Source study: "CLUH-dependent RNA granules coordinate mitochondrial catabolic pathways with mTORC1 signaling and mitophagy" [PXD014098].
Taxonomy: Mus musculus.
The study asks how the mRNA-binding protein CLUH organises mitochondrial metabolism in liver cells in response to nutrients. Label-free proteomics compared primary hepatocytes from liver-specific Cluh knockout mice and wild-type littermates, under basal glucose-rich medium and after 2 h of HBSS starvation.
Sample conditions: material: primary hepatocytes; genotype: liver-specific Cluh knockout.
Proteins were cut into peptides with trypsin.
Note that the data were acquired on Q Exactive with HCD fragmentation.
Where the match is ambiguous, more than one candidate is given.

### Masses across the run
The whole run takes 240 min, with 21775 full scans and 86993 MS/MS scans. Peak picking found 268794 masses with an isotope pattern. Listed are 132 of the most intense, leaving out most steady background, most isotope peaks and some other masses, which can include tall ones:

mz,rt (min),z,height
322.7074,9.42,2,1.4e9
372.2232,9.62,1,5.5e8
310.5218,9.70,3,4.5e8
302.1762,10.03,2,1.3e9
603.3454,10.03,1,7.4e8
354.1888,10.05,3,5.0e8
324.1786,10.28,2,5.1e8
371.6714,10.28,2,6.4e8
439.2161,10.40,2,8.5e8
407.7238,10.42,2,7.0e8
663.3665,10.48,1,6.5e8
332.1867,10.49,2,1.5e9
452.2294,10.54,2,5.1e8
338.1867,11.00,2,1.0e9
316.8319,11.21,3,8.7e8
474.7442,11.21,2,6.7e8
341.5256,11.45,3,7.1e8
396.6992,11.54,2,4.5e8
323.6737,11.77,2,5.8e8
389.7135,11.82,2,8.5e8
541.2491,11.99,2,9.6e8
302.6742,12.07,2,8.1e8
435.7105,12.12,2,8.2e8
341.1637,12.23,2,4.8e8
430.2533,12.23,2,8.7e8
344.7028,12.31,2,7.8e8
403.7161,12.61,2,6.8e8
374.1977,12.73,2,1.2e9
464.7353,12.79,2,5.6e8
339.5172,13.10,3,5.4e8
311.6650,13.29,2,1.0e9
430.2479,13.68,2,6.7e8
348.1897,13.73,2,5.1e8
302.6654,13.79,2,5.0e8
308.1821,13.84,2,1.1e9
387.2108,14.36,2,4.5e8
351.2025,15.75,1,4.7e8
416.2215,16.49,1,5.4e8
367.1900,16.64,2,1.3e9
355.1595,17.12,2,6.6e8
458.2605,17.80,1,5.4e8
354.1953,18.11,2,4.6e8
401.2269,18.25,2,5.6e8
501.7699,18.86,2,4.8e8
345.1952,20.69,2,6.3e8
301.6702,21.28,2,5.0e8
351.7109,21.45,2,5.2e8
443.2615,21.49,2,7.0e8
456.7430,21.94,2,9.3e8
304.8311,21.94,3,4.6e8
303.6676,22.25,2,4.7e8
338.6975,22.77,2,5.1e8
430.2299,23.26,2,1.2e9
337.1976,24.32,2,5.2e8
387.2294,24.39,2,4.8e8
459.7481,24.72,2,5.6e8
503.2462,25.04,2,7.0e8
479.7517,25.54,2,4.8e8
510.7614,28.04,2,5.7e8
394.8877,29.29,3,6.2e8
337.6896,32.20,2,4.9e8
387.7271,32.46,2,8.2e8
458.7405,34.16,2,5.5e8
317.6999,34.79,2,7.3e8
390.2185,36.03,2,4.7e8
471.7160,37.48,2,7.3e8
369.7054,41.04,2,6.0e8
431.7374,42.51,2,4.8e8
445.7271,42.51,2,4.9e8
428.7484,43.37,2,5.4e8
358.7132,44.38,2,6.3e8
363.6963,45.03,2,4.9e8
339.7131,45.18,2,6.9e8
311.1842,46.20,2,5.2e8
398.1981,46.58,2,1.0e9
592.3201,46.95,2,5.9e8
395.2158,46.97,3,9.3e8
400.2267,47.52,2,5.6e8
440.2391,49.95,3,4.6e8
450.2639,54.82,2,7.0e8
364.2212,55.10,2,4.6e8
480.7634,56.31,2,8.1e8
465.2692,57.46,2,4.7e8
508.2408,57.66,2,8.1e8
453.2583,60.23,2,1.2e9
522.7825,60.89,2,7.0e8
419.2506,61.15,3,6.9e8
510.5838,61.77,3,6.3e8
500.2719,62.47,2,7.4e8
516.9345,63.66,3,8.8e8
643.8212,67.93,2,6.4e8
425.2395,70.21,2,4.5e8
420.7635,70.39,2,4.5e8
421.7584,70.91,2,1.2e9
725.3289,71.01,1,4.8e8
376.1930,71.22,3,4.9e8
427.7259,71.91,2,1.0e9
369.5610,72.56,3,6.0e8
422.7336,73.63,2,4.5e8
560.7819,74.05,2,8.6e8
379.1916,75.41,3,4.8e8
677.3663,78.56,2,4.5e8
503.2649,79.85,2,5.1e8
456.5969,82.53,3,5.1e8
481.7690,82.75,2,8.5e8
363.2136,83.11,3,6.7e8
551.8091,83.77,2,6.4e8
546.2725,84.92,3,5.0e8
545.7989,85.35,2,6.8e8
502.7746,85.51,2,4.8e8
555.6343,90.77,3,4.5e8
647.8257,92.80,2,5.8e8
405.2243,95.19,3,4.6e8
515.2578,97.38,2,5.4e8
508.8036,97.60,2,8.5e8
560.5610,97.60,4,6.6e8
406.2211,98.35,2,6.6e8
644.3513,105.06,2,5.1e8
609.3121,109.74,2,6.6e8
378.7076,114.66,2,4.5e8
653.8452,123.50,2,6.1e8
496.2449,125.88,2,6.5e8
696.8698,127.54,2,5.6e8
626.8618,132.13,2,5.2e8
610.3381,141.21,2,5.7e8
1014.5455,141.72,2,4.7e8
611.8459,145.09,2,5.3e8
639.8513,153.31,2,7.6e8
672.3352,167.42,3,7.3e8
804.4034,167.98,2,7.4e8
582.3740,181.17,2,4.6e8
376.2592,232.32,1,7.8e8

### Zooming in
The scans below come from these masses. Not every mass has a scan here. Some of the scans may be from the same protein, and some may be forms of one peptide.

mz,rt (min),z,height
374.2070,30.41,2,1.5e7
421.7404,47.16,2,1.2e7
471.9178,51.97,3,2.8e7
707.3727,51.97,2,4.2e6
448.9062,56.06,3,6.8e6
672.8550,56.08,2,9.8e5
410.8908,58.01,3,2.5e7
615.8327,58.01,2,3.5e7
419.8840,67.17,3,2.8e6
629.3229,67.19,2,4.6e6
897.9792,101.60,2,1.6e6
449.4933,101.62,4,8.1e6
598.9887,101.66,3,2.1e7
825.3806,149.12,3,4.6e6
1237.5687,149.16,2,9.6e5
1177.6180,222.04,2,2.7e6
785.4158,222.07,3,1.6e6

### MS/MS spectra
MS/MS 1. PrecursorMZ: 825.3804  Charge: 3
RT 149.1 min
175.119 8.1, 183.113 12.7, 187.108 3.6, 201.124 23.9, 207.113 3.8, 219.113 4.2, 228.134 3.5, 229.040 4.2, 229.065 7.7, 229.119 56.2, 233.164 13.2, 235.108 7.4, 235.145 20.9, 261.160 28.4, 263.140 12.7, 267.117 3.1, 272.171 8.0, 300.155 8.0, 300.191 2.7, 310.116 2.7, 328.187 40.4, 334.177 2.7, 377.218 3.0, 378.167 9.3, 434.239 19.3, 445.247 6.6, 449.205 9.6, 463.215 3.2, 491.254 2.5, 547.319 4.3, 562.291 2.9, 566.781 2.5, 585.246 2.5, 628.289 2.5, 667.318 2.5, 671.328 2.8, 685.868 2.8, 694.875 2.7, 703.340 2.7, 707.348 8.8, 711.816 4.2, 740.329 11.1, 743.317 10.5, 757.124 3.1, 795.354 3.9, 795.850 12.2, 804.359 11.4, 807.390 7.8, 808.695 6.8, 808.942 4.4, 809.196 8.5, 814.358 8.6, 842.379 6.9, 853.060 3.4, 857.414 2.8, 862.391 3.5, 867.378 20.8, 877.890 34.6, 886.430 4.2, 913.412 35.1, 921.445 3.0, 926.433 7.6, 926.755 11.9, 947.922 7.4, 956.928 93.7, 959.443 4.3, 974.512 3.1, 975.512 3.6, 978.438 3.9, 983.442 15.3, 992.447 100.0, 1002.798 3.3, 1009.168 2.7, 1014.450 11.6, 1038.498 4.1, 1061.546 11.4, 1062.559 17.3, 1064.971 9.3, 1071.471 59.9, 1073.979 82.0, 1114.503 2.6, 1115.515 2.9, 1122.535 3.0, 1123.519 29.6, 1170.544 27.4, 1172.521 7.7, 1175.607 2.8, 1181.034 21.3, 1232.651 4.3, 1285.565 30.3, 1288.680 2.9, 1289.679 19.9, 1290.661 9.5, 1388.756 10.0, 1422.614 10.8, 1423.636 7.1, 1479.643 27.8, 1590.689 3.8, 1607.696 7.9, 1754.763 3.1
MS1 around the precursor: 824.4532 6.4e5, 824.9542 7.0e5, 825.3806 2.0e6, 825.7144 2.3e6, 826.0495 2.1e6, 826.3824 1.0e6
Interpreted peaks: 175.119 -> y1; 201.124 -> a2; 207.113 -> internal YA-CO; 219.113 -> internal AF; 229.119 -> b2; 235.108 -> internal YA; 235.145 -> internal VY-CO; 263.140 -> internal VY; 300.191 -> a3; 310.116 -> internal GHD; 328.187 -> b3; 334.177 -> internal VYA; 377.218 -> y3; 378.167 -> internal DVY; 434.239 -> y4; 449.205 -> internal DVYA; 491.254 -> b4; 547.319 -> y5; 562.291 -> b5; 707.348 -> y6; 711.816 -> y12^2+; 740.329 -> y13^2+; 795.354 -> y14-H2O^2+; 804.359 -> y14^2+; 867.378 -> y7; 877.890 -> y15^2+; 913.412 -> y16^2+; 947.922 -> y17-H2O^2+; 956.928 -> y17^2+; 983.442 -> y18-H2O^2+; 992.447 -> y18^2+; 1014.450 -> y8; 1064.971 -> y19-H2O^2+; 1071.471 -> y9; 1073.979 -> y19^2+; 1114.503 -> y20-H2O^2+; 1123.519 -> y20^2+; 1170.544 -> y10; 1172.521 -> b11-NH3; 1181.034 -> y21^2+; 1285.565 -> y11; 1422.614 -> y12; 1479.643 -> y13; 1590.689 -> y14-NH3; 1607.696 -> y14; 1754.763 -> y15
Proposed sequence: LDVYASAFQGHDVGFC[Carbamidomethyl]C[Carbamidomethyl]LGTTR
Confidence: confident
Source protein: Protein HTATIP2 (Htatip2, Q9Z2G9)

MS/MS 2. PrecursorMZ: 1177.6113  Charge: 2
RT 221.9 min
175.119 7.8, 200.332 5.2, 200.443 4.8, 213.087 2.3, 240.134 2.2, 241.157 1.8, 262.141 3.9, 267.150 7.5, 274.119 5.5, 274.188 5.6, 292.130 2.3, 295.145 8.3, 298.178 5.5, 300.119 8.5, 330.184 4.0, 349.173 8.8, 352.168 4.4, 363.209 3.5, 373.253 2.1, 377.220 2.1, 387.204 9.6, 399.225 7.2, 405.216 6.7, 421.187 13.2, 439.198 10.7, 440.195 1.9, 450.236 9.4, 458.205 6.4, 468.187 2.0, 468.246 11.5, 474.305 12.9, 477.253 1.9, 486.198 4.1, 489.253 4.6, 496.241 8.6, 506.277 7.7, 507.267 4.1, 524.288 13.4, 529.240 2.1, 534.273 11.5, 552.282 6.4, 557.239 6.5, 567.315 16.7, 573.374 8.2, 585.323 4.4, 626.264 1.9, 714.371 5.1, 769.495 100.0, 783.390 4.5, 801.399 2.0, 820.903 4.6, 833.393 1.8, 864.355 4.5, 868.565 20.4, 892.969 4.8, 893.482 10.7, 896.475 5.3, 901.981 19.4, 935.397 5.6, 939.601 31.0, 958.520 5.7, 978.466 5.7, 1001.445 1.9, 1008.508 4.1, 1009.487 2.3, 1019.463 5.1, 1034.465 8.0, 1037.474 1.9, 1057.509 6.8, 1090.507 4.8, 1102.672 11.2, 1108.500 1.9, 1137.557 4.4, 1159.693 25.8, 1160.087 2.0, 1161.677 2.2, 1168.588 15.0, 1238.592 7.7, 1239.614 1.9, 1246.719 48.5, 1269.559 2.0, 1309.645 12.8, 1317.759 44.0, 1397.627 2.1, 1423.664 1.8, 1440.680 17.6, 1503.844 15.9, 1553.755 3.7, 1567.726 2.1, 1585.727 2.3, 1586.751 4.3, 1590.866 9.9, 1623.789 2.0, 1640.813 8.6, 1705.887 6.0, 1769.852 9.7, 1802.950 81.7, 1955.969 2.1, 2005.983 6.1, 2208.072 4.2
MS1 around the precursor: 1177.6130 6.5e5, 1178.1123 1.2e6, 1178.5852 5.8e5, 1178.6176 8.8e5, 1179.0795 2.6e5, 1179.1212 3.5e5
Interpreted peaks: 175.119 -> y1; 213.087 -> internal PD; 267.150 -> a2; 274.119 -> internal SW; 274.188 -> y2; 292.130 -> internal FGS; 295.145 -> b2; 298.178 -> internal SLP; 300.119 -> internal PDS; 352.168 -> b3; 373.253 -> y3; 405.216 -> internal FGSL; 421.187 -> b4-H2O; 439.198 -> b4; 474.305 -> y4; 486.198 -> internal PDSW; 524.288 -> a5; 534.273 -> b5-H2O; 552.282 -> b5; 557.239 -> internal PDSWA; 573.374 -> y5; 769.495 -> y7; 833.393 -> b8-H2O; 868.565 -> y8; 892.969 -> y17-H2O^2+; 901.981 -> y17^2+; 939.601 -> y9; 958.520 -> y18^2+; 1009.487 -> a9; 1019.463 -> b9-H2O; 1037.474 -> b9; 1090.507 -> b10-H2O; 1102.672 -> y10; 1159.693 -> y11; 1246.719 -> y12; 1317.759 -> y13; 1397.627 -> b13-H2O; 1503.844 -> y14; 1567.726 -> b15-H2O; 1585.727 -> b15; 1590.866 -> y15; 1705.887 -> y16; 1802.950 -> y17
Proposed sequence: FFGSLPDSWASGYAVPVVTVVR
Confidence: confident
Source protein: Protein HTATIP2 (Htatip2, Q9Z2G9)

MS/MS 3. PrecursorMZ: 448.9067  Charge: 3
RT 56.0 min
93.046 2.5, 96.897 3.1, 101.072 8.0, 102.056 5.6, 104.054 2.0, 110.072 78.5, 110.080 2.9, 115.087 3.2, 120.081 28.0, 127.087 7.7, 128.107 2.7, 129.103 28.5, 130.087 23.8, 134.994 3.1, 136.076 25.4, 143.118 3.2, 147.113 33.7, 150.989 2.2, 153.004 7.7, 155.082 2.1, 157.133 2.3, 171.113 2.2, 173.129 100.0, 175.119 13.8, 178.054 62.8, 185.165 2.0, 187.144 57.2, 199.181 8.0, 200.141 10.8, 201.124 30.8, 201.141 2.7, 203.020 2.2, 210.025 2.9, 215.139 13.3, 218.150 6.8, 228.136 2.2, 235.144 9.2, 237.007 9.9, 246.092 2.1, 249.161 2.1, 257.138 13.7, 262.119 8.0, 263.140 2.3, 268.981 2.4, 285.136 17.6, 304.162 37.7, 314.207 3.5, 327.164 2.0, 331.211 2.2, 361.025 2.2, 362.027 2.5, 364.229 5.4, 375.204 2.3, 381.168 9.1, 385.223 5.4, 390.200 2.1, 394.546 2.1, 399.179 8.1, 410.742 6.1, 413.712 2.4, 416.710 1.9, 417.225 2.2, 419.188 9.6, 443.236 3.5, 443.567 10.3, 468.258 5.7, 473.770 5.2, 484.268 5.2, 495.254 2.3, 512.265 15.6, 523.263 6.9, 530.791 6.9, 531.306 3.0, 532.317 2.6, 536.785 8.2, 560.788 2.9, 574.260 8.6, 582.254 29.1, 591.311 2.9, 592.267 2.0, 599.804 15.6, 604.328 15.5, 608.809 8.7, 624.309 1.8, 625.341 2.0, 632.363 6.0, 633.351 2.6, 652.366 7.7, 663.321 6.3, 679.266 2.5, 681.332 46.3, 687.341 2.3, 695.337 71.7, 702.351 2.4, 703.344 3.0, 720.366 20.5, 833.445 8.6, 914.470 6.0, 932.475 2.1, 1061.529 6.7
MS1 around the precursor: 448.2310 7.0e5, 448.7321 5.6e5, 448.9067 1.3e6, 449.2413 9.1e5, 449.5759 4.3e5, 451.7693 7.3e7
Interpreted peaks: 110.072 -> Imm-H; 120.081 -> Imm-F; 129.103 -> y1-H2O; 130.087 -> y1-NH3; 147.113 -> y1; 257.138 -> a2; 285.136 -> b2; 314.207 -> internal LLS; 375.204 -> internal FNL; 381.168 -> b3-H2O; 390.200 -> y4; 399.179 -> b3; 417.225 -> y8^2+; 443.236 -> precursor-NH3^3+; 473.770 -> y9^2+; 484.268 -> a4; 512.265 -> b4; 530.791 -> y10^2+; 599.804 -> b11^2+; 604.328 -> y11^2+; 625.341 -> b5; 702.351 -> y7-H2O; 703.344 -> y7-NH3; 720.366 -> y7; 833.445 -> y8
Proposed sequence: HFNLLSSRGADK
Confidence: fairly confident
Source protein: Protein HTATIP2 (Htatip2, Q9Z2G9)

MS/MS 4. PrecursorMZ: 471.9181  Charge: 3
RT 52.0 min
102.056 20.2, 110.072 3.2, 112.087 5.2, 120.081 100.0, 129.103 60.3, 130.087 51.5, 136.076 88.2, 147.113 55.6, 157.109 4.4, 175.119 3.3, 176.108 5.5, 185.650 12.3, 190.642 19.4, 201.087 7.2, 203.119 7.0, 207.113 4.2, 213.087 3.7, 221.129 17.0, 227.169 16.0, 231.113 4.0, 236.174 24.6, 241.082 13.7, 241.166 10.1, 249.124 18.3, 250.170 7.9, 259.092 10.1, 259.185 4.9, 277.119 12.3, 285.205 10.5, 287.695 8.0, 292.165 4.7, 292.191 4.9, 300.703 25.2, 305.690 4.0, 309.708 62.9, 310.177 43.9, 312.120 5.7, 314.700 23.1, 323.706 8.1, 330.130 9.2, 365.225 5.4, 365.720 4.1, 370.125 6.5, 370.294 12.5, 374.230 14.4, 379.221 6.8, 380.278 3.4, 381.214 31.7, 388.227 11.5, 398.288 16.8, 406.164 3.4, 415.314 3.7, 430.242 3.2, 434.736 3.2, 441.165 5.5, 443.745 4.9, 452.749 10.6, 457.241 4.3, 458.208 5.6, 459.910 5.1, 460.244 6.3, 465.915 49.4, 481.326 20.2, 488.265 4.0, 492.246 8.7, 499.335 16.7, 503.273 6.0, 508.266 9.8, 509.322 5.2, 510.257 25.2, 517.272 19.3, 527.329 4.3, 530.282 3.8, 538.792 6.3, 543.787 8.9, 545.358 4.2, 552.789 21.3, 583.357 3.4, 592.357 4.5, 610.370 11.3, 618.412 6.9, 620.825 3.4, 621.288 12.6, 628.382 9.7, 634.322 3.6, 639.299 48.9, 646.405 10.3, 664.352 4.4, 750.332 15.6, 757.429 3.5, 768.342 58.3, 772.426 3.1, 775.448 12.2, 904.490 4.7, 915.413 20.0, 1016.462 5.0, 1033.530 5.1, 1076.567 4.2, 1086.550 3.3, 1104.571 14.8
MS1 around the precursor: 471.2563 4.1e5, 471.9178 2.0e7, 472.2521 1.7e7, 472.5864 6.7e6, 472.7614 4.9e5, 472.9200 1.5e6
Interpreted peaks: 102.056 -> Imm-E; 112.087 -> Imm-R-NH3; 120.081 -> Imm-F; 129.103 -> y1-H2O; 130.087 -> y1-NH3; 136.076 -> Imm-Y; 147.113 -> y1; 190.642 -> b3-H2O^2+; 201.087 -> internal EA; 221.129 -> internal TF-CO; 231.113 -> internal TF-H2O; 241.082 -> internal EE-H2O; 241.166 -> b4-H2O^2+; 249.124 -> internal TF; 250.170 -> b4^2+; 259.092 -> internal EE; 277.119 -> internal FE; 285.205 -> b2; 292.165 -> y2-H2O; 310.177 -> y2; 312.120 -> internal EEA-H2O; 314.700 -> b5-H2O^2+; 323.706 -> b5^2+; 330.130 -> internal EEA; 370.294 -> a3; 379.221 -> b6-H2O^2+; 380.278 -> b3-H2O; 381.214 -> y3; 388.227 -> b6^2+; 398.288 -> b3; 406.164 -> internal FEE; 443.745 -> b7-H2O^2+; 452.749 -> b7^2+; 458.208 -> y7^2+; 465.915 -> precursor-H2O^3+; 481.326 -> b4-H2O; 492.246 -> y4-H2O; 499.335 -> b4; 508.266 -> b8-H2O^2+; 510.257 -> y4; 517.272 -> b8^2+; 543.787 -> b9-H2O^2+; 552.789 -> b9^2+; 618.412 -> a5; 621.288 -> y5-H2O; 634.322 -> b10^2+; 639.299 -> y5; 646.405 -> b5; 750.332 -> y6-H2O; 768.342 -> y6; 775.448 -> b6; 904.490 -> b7; 915.413 -> y7; 1016.462 -> y8; 1033.530 -> b8; 1086.550 -> b9-H2O; 1104.571 -> b9
Proposed sequence: RKLTFEEEAYK
Confidence: confident
Source protein: Protein HTATIP2 (Htatip2, Q9Z2G9)

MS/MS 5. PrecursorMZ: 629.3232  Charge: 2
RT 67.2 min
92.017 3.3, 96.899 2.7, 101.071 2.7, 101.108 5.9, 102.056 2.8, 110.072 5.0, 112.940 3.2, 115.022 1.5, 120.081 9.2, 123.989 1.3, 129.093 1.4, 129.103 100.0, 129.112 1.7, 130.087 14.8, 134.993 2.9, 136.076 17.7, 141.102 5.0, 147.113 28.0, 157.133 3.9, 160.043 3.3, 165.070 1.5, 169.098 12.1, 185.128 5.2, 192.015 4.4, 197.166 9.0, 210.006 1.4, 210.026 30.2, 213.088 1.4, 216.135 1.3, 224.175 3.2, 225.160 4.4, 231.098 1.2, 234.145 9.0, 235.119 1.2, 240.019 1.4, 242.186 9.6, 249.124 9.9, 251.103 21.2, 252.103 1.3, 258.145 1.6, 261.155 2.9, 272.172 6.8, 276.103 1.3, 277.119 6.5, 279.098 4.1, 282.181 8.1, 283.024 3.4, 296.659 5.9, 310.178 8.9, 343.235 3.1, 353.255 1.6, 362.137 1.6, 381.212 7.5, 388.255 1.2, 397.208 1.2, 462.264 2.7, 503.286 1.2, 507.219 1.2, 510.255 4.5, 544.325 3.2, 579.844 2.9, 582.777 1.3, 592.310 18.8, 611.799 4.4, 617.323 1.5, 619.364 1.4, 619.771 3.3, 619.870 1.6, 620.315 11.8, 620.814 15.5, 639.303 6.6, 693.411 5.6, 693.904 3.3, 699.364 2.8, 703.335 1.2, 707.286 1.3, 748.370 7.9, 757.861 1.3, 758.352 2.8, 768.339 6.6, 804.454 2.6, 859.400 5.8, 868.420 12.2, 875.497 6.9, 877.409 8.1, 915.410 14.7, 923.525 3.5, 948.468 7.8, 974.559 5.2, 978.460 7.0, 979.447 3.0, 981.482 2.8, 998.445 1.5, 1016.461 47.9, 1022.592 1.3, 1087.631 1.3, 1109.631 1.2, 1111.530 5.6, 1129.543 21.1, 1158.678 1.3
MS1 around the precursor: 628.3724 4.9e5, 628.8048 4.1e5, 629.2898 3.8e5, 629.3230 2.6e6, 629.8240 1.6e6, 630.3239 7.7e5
Relative to scan 4, this peptide measures about 156.10 Da lighter. The peaks in common include that scan's y1, y2, y3, y4, y5, y6, y7 and y8. Shifted by that mass: scan 4's b3 to 242.186 (b2 here), b4 to 343.235 (b3 here), b9 to 948.468 (b8 here).
Interpreted peaks: 101.108 -> a1; 102.056 -> Imm-E; 120.081 -> Imm-F; 129.103 -> y1-H2O; 130.087 -> y1-NH3; 136.076 -> Imm-Y; 147.113 -> y1; 224.175 -> b2-H2O; 225.160 -> b2-NH3; 242.186 -> b2; 310.178 -> y2; 343.235 -> b3; 381.212 -> y3; 510.255 -> y4; 620.315 -> precursor-H2O^2+; 620.814 -> precursor-NH3^2+; 639.303 -> y5; 768.339 -> y6; 915.410 -> y7; 948.468 -> b8; 998.445 -> y8-H2O; 1016.461 -> y8; 1111.530 -> b9; 1129.543 -> y9
Proposed sequence: KLTFEEEAYK
Confidence: confident
Source protein: Protein HTATIP2 (Htatip2, Q9Z2G9)

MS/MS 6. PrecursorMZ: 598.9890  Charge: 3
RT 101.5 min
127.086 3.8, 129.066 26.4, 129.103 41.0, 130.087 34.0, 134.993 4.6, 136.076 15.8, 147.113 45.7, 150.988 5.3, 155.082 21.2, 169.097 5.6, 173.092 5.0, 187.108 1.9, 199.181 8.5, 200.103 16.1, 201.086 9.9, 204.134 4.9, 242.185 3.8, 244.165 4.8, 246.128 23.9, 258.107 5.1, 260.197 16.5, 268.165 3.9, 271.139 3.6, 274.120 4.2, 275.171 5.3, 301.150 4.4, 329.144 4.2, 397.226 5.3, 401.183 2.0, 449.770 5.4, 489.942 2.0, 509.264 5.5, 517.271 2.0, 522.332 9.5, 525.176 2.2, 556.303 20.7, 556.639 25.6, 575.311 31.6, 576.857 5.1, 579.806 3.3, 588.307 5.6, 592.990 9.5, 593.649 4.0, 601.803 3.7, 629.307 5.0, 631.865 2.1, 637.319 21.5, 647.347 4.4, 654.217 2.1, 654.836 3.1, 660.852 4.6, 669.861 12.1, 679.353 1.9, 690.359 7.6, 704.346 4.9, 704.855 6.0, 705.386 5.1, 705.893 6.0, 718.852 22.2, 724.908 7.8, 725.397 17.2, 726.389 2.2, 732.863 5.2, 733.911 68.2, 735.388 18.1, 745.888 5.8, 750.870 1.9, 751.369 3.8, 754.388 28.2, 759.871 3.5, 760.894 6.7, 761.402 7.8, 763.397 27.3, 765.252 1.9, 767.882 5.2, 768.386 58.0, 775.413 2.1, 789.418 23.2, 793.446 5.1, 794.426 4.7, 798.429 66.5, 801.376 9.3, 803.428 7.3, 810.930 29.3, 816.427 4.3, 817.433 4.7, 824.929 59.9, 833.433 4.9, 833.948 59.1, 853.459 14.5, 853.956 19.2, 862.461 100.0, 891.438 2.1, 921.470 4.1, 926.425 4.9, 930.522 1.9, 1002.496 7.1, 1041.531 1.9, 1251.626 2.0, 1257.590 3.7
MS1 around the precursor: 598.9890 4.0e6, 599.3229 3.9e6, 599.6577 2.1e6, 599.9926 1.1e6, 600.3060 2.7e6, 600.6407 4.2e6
Interpreted peaks: 129.066 -> b2; 129.103 -> y1-H2O; 130.087 -> y1-NH3; 136.076 -> Imm-Y; 147.113 -> y1; 173.092 -> internal AE-CO; 200.103 -> b3; 201.086 -> internal AE; 242.185 -> y2-H2O; 258.107 -> internal GAE; 260.197 -> y2; 301.150 -> a4; 329.144 -> b4; 397.226 -> y6^2+; 522.332 -> y4; 556.303 -> y14^3+; 556.639 -> y14^3+ isotope; 575.311 -> y15^3+; 579.806 -> b11^2+; 592.990 -> precursor-H2O^3+; 631.865 -> y10^2+; 637.319 -> b12^2+; 718.852 -> b13^2+; 724.908 -> y12-H2O^2+; 725.397 -> y12-NH3^2+; 733.911 -> y12^2+; 759.871 -> b14-NH3^2+; 768.386 -> b14^2+; 789.418 -> y13-H2O^2+; 798.429 -> y13^2+; 824.929 -> b15^2+; 833.948 -> y14^2+; 853.459 -> y15-H2O^2+; 853.956 -> y15-NH3^2+; 862.461 -> y15^2+; 1002.496 -> b10
Proposed sequence: AGAEGFVRVDRDYVLK
Confidence: confident
Source protein: Protein HTATIP2 (Htatip2, Q9Z2G9)

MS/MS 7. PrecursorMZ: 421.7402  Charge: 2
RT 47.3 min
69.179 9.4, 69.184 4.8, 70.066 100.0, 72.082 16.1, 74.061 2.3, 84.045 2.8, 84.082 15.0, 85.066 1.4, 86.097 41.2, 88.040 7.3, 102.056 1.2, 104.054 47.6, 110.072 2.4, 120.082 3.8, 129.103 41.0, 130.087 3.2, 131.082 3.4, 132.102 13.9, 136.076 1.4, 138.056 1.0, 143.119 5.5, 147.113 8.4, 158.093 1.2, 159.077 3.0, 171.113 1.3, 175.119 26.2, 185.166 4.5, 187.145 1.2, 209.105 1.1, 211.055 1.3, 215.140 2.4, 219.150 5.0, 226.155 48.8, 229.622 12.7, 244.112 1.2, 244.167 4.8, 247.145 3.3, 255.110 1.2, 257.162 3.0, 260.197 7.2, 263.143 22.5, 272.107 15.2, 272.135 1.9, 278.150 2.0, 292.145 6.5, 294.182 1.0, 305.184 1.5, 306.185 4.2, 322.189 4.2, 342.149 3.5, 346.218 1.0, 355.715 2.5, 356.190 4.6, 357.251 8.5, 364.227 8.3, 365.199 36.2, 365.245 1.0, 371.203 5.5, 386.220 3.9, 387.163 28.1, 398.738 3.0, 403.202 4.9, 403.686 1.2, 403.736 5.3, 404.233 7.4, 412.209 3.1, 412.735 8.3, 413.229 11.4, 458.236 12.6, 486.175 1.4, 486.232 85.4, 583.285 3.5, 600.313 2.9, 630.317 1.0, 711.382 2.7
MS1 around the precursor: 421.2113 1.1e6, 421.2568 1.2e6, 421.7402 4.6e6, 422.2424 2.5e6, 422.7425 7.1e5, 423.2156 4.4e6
Interpreted peaks: 70.066 -> Imm-P; 72.082 -> Imm-V; 84.082 -> Imm-K-NH3; 86.097 -> Imm-L/I; 88.040 -> a1; 132.102 -> y1; 226.155 -> internal PK; 255.110 -> b2-NH3; 260.197 -> y2; 272.135 -> b2; 292.145 -> b5^2+; 355.715 -> y6-NH3^2+; 356.190 -> b6^2+; 357.251 -> y3; 364.227 -> y6^2+; 371.203 -> internal RDV; 387.163 -> b3; 412.735 -> precursor-H2O^2+; 413.229 -> precursor-NH3^2+; 458.236 -> a4; 486.232 -> b4; 583.285 -> b5; 711.382 -> b6
Proposed sequence: DRDVPKL
Confidence: confident
Source protein: Protein HTATIP2 (Htatip2, Q9Z2G9)

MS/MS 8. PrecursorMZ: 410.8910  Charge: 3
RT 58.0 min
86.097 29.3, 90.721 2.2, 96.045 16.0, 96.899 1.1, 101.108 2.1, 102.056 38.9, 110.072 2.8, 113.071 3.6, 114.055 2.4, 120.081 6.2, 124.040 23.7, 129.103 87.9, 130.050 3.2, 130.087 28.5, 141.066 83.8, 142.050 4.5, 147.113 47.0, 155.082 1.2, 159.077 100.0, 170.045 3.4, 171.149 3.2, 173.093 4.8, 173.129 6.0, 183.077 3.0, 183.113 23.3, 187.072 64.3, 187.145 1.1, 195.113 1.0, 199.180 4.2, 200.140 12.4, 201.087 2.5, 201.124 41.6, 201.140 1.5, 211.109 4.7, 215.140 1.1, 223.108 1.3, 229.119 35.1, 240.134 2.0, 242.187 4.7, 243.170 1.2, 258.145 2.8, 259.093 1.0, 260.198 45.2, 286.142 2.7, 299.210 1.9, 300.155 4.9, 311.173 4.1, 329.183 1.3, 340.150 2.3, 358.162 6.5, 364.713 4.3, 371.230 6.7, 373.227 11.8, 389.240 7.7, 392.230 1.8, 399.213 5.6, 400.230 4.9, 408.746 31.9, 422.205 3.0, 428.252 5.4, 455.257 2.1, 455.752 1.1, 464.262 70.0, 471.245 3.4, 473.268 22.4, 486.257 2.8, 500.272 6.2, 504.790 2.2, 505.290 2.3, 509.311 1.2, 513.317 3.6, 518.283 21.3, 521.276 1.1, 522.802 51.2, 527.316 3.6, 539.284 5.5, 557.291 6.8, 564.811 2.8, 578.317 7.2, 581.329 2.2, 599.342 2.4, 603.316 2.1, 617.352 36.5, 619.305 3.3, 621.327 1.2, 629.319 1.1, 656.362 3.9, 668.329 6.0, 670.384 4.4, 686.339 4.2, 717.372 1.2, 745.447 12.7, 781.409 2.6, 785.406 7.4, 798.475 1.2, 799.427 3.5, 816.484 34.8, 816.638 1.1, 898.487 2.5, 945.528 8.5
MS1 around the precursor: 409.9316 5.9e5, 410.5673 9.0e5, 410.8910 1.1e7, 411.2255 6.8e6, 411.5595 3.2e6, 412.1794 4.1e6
Interpreted peaks: 86.097 -> Imm-L/I; 101.108 -> Imm-K; 102.056 -> Imm-E; 129.103 -> y1-H2O; 130.087 -> y1-NH3; 147.113 -> y1; 159.077 -> a2; 173.093 -> internal EA-CO; 183.077 -> internal EA-H2O; 187.072 -> b2; 200.140 -> internal AK; 201.087 -> internal EA; 201.124 -> internal EV-CO; 211.109 -> internal EV-H2O; 229.119 -> internal EV; 242.187 -> y2-H2O; 243.170 -> y2-NH3; 258.145 -> a3; 259.093 -> internal EE; 260.198 -> y2; 286.142 -> b3; 299.210 -> internal AKV; 300.155 -> internal VEA; 311.173 -> internal EAK-H2O; 329.183 -> internal EAK; 340.150 -> internal EVE-H2O; 358.162 -> internal EVE; 364.713 -> y6-NH3^2+; 371.230 -> y3-H2O; 373.227 -> y6^2+; 389.240 -> y3; 400.230 -> y7-NH3^2+; 408.746 -> y7^2+; 428.252 -> internal VEAK; 464.262 -> y8-H2O^2+; 471.245 -> internal VEEL; 473.268 -> y8^2+; 486.257 -> internal KVEE; 500.272 -> y4-H2O; 518.283 -> y4; 522.802 -> y9^2+; 578.317 -> y10-H2O^2+; 599.342 -> y5-H2O; 617.352 -> y5; 745.447 -> y6; 798.475 -> y7-H2O; 816.484 -> y7; 945.528 -> y8
Proposed sequence: GEVEAKVEELK
Confidence: confident
Source protein: Protein HTATIP2 (Htatip2, Q9Z2G9)

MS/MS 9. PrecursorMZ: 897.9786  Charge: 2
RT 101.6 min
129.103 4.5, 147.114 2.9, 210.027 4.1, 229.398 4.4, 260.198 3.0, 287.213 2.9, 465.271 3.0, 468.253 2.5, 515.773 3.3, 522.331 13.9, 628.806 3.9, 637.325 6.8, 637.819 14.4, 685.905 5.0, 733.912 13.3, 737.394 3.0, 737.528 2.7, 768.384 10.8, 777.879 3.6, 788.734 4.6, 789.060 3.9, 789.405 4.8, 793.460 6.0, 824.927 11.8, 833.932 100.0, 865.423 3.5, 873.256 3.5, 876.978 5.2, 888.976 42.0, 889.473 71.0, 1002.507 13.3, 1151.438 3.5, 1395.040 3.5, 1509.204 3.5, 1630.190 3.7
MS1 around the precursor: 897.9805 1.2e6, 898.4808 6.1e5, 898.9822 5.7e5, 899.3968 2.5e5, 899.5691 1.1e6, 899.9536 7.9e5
The same neutral mass as scan 6, in a different charge state and at about the same time. Recurring here: that scan's b10, b12^2+, b14^2+, b15^2+, y1, y2, y4 and y12^2+.
Interpreted peaks: 129.103 -> y1-H2O; 147.114 -> y1; 260.198 -> y2; 522.331 -> y4; 628.806 -> b12-NH3^2+; 637.325 -> b12^2+; 733.912 -> y12^2+; 768.384 -> b14^2+; 793.460 -> y6; 824.927 -> b15^2+; 888.976 -> precursor-H2O^2+; 889.473 -> precursor-NH3^2+; 1002.507 -> b10
Proposed sequence: AGAEGFVRVDRDYVLK
Confidence: fairly confident
Source protein: Protein HTATIP2 (Htatip2, Q9Z2G9)

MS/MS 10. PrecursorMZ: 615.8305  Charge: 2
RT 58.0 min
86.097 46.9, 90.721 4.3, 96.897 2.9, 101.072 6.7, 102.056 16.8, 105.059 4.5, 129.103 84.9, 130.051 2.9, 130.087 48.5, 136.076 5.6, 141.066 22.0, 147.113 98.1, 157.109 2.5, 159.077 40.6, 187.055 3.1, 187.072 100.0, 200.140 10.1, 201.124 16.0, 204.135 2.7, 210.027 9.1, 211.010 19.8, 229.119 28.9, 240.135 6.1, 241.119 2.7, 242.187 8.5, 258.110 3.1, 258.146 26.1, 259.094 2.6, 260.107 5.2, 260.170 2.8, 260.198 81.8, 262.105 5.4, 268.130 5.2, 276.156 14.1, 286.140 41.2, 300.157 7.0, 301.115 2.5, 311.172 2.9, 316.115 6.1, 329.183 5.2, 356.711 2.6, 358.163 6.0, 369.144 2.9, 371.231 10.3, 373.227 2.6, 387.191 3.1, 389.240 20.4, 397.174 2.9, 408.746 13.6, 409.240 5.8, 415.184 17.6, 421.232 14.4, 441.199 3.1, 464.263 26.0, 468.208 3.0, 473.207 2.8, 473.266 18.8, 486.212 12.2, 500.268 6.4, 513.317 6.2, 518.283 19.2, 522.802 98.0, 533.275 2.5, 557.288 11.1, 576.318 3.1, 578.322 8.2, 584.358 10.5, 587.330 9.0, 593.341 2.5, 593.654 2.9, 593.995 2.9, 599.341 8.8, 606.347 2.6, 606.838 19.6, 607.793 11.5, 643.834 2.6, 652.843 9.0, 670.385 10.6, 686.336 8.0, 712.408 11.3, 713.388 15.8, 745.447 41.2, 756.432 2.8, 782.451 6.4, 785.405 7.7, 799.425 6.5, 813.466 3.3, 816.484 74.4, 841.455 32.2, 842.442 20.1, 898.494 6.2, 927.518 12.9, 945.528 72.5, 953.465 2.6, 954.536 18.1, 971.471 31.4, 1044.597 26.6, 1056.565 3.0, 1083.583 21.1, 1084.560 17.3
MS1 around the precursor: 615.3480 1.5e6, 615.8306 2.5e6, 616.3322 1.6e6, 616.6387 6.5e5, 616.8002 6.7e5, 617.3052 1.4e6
The same neutral mass as scan 8, in a different charge state and at about the same time. The peaks in common include that scan's y4, y6, y6^2+, y7, y7^2+, y8, y8^2+ and y9^2+.
Interpreted peaks: 86.097 -> Imm-L/I; 102.056 -> Imm-E; 129.103 -> y1-H2O; 130.087 -> y1-NH3; 147.113 -> y1; 159.077 -> a2; 187.072 -> b2; 200.140 -> internal AK; 201.124 -> internal EV-CO; 229.119 -> internal EV; 242.187 -> y2-H2O; 258.146 -> a3; 259.094 -> internal EE; 260.198 -> y2; 268.130 -> b3-H2O; 286.140 -> b3; 300.157 -> internal VEA; 311.172 -> internal EAK-H2O; 329.183 -> internal EAK; 358.163 -> internal EVE; 371.231 -> y3-H2O; 373.227 -> y6^2+; 387.191 -> a4; 389.240 -> y3; 397.174 -> b4-H2O; 408.746 -> y7^2+; 415.184 -> b4; 464.263 -> y8-H2O^2+; 468.208 -> b5-H2O; 473.266 -> y8^2+; 500.268 -> y4-H2O; 518.283 -> y4; 522.802 -> y9^2+; 578.322 -> y10-H2O^2+; 599.341 -> y5-H2O; 713.388 -> b7; 745.447 -> y6; 816.484 -> y7; 927.518 -> y8-H2O; 945.528 -> y8; 953.465 -> b9-H2O; 971.471 -> b9; 1044.597 -> y9; 1056.565 -> a10; 1084.560 -> b10
Proposed sequence: GEVEAKVEELK
Confidence: confident
Source protein: Protein HTATIP2 (Htatip2, Q9Z2G9)

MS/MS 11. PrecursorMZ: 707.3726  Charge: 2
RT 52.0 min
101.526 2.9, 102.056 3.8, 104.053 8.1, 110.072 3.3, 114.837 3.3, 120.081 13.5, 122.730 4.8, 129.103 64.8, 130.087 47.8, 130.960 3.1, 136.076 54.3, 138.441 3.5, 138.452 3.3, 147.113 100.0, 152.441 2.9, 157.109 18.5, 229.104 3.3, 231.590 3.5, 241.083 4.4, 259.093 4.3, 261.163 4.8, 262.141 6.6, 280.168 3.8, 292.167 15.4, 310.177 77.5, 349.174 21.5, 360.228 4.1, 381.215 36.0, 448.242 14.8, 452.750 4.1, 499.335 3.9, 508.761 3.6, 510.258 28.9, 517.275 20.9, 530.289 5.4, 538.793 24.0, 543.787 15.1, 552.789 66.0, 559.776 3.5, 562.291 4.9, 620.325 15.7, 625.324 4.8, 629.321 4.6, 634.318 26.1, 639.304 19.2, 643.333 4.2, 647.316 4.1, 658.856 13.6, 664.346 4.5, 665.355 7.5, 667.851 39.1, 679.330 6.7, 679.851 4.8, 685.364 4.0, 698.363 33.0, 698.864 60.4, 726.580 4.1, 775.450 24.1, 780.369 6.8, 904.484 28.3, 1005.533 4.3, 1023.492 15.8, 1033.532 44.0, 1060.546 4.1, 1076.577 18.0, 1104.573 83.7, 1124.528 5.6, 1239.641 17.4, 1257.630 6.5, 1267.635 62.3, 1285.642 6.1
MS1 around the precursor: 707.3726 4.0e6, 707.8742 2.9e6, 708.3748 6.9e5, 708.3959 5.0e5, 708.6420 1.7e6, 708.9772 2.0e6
Same neutral mass as scan 4, in a different charge state and at about the same time. Recurring here: scan 4's b9, b9^2+, b10^2+, y1, y2, y3, y4 and y5.
Interpreted peaks: 102.056 -> Imm-E; 120.081 -> Imm-F; 129.103 -> y1-H2O; 130.087 -> y1-NH3; 136.076 -> Imm-Y; 147.113 -> y1; 241.083 -> internal EE-H2O; 259.093 -> internal EE; 292.167 -> y2-H2O; 310.177 -> y2; 381.215 -> y3; 452.750 -> b7^2+; 499.335 -> b4; 508.761 -> b8-NH3^2+; 510.258 -> y4; 517.275 -> b8^2+; 543.787 -> b9-H2O^2+; 552.789 -> b9^2+; 620.325 -> y10-H2O^2+; 625.324 -> b10-H2O^2+; 629.321 -> y10^2+; 634.318 -> b10^2+; 639.304 -> y5; 698.363 -> precursor-H2O^2+; 698.864 -> precursor-NH3^2+; 775.450 -> b6; 904.484 -> b7; 1005.533 -> a8; 1033.532 -> b8; 1076.577 -> a9; 1104.573 -> b9; 1239.641 -> y10-H2O; 1257.630 -> y10; 1267.635 -> b10
Proposed sequence: RKLTFEEEAYK
Confidence: confident
Source protein: Protein HTATIP2 (Htatip2, Q9Z2G9)

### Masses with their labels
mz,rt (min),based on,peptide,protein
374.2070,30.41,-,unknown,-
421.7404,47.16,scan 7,DRDVPKL,Htatip2
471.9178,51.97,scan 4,RKLTFEEEAYK,Htatip2
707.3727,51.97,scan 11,RKLTFEEEAYK,Htatip2
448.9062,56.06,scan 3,HFNLLSSRGADK,Htatip2
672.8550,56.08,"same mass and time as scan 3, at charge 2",HFNLLSSRGADK,Htatip2
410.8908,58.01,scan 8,GEVEAKVEELK,Htatip2
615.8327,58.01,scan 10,GEVEAKVEELK,Htatip2
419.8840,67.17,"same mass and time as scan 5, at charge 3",KLTFEEEAYK,Htatip2
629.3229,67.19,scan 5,KLTFEEEAYK,Htatip2
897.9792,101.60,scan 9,AGAEGFVRVDRDYVLK,Htatip2
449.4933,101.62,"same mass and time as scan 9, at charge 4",AGAEGFVRVDRDYVLK,Htatip2
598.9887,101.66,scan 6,AGAEGFVRVDRDYVLK,Htatip2
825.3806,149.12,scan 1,LDVYASAFQGHDVGFC[Carbamidomethyl]C[Carbamidomethyl]LGTTR,Htatip2
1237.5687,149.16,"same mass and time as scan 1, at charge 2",LDVYASAFQGHDVGFC[Carbamidomethyl]C[Carbamidomethyl]LGTTR,Htatip2
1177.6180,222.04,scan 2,FFGSLPDSWASGYAVPVVTVVR,Htatip2
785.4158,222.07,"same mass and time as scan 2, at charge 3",FFGSLPDSWASGYAVPVVTVVR,Htatip2

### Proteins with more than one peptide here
- Scans 1, 2, 3, 4, 5, 6, 7, 8, 9, 10 and 11: 8 peptides of Protein HTATIP2 (Htatip2, Q9Z2G9). These scans cover residues 53-63, 75-96, 99-114, 126-137, 148-158, 187-208 and 236-242 of its 242 residues.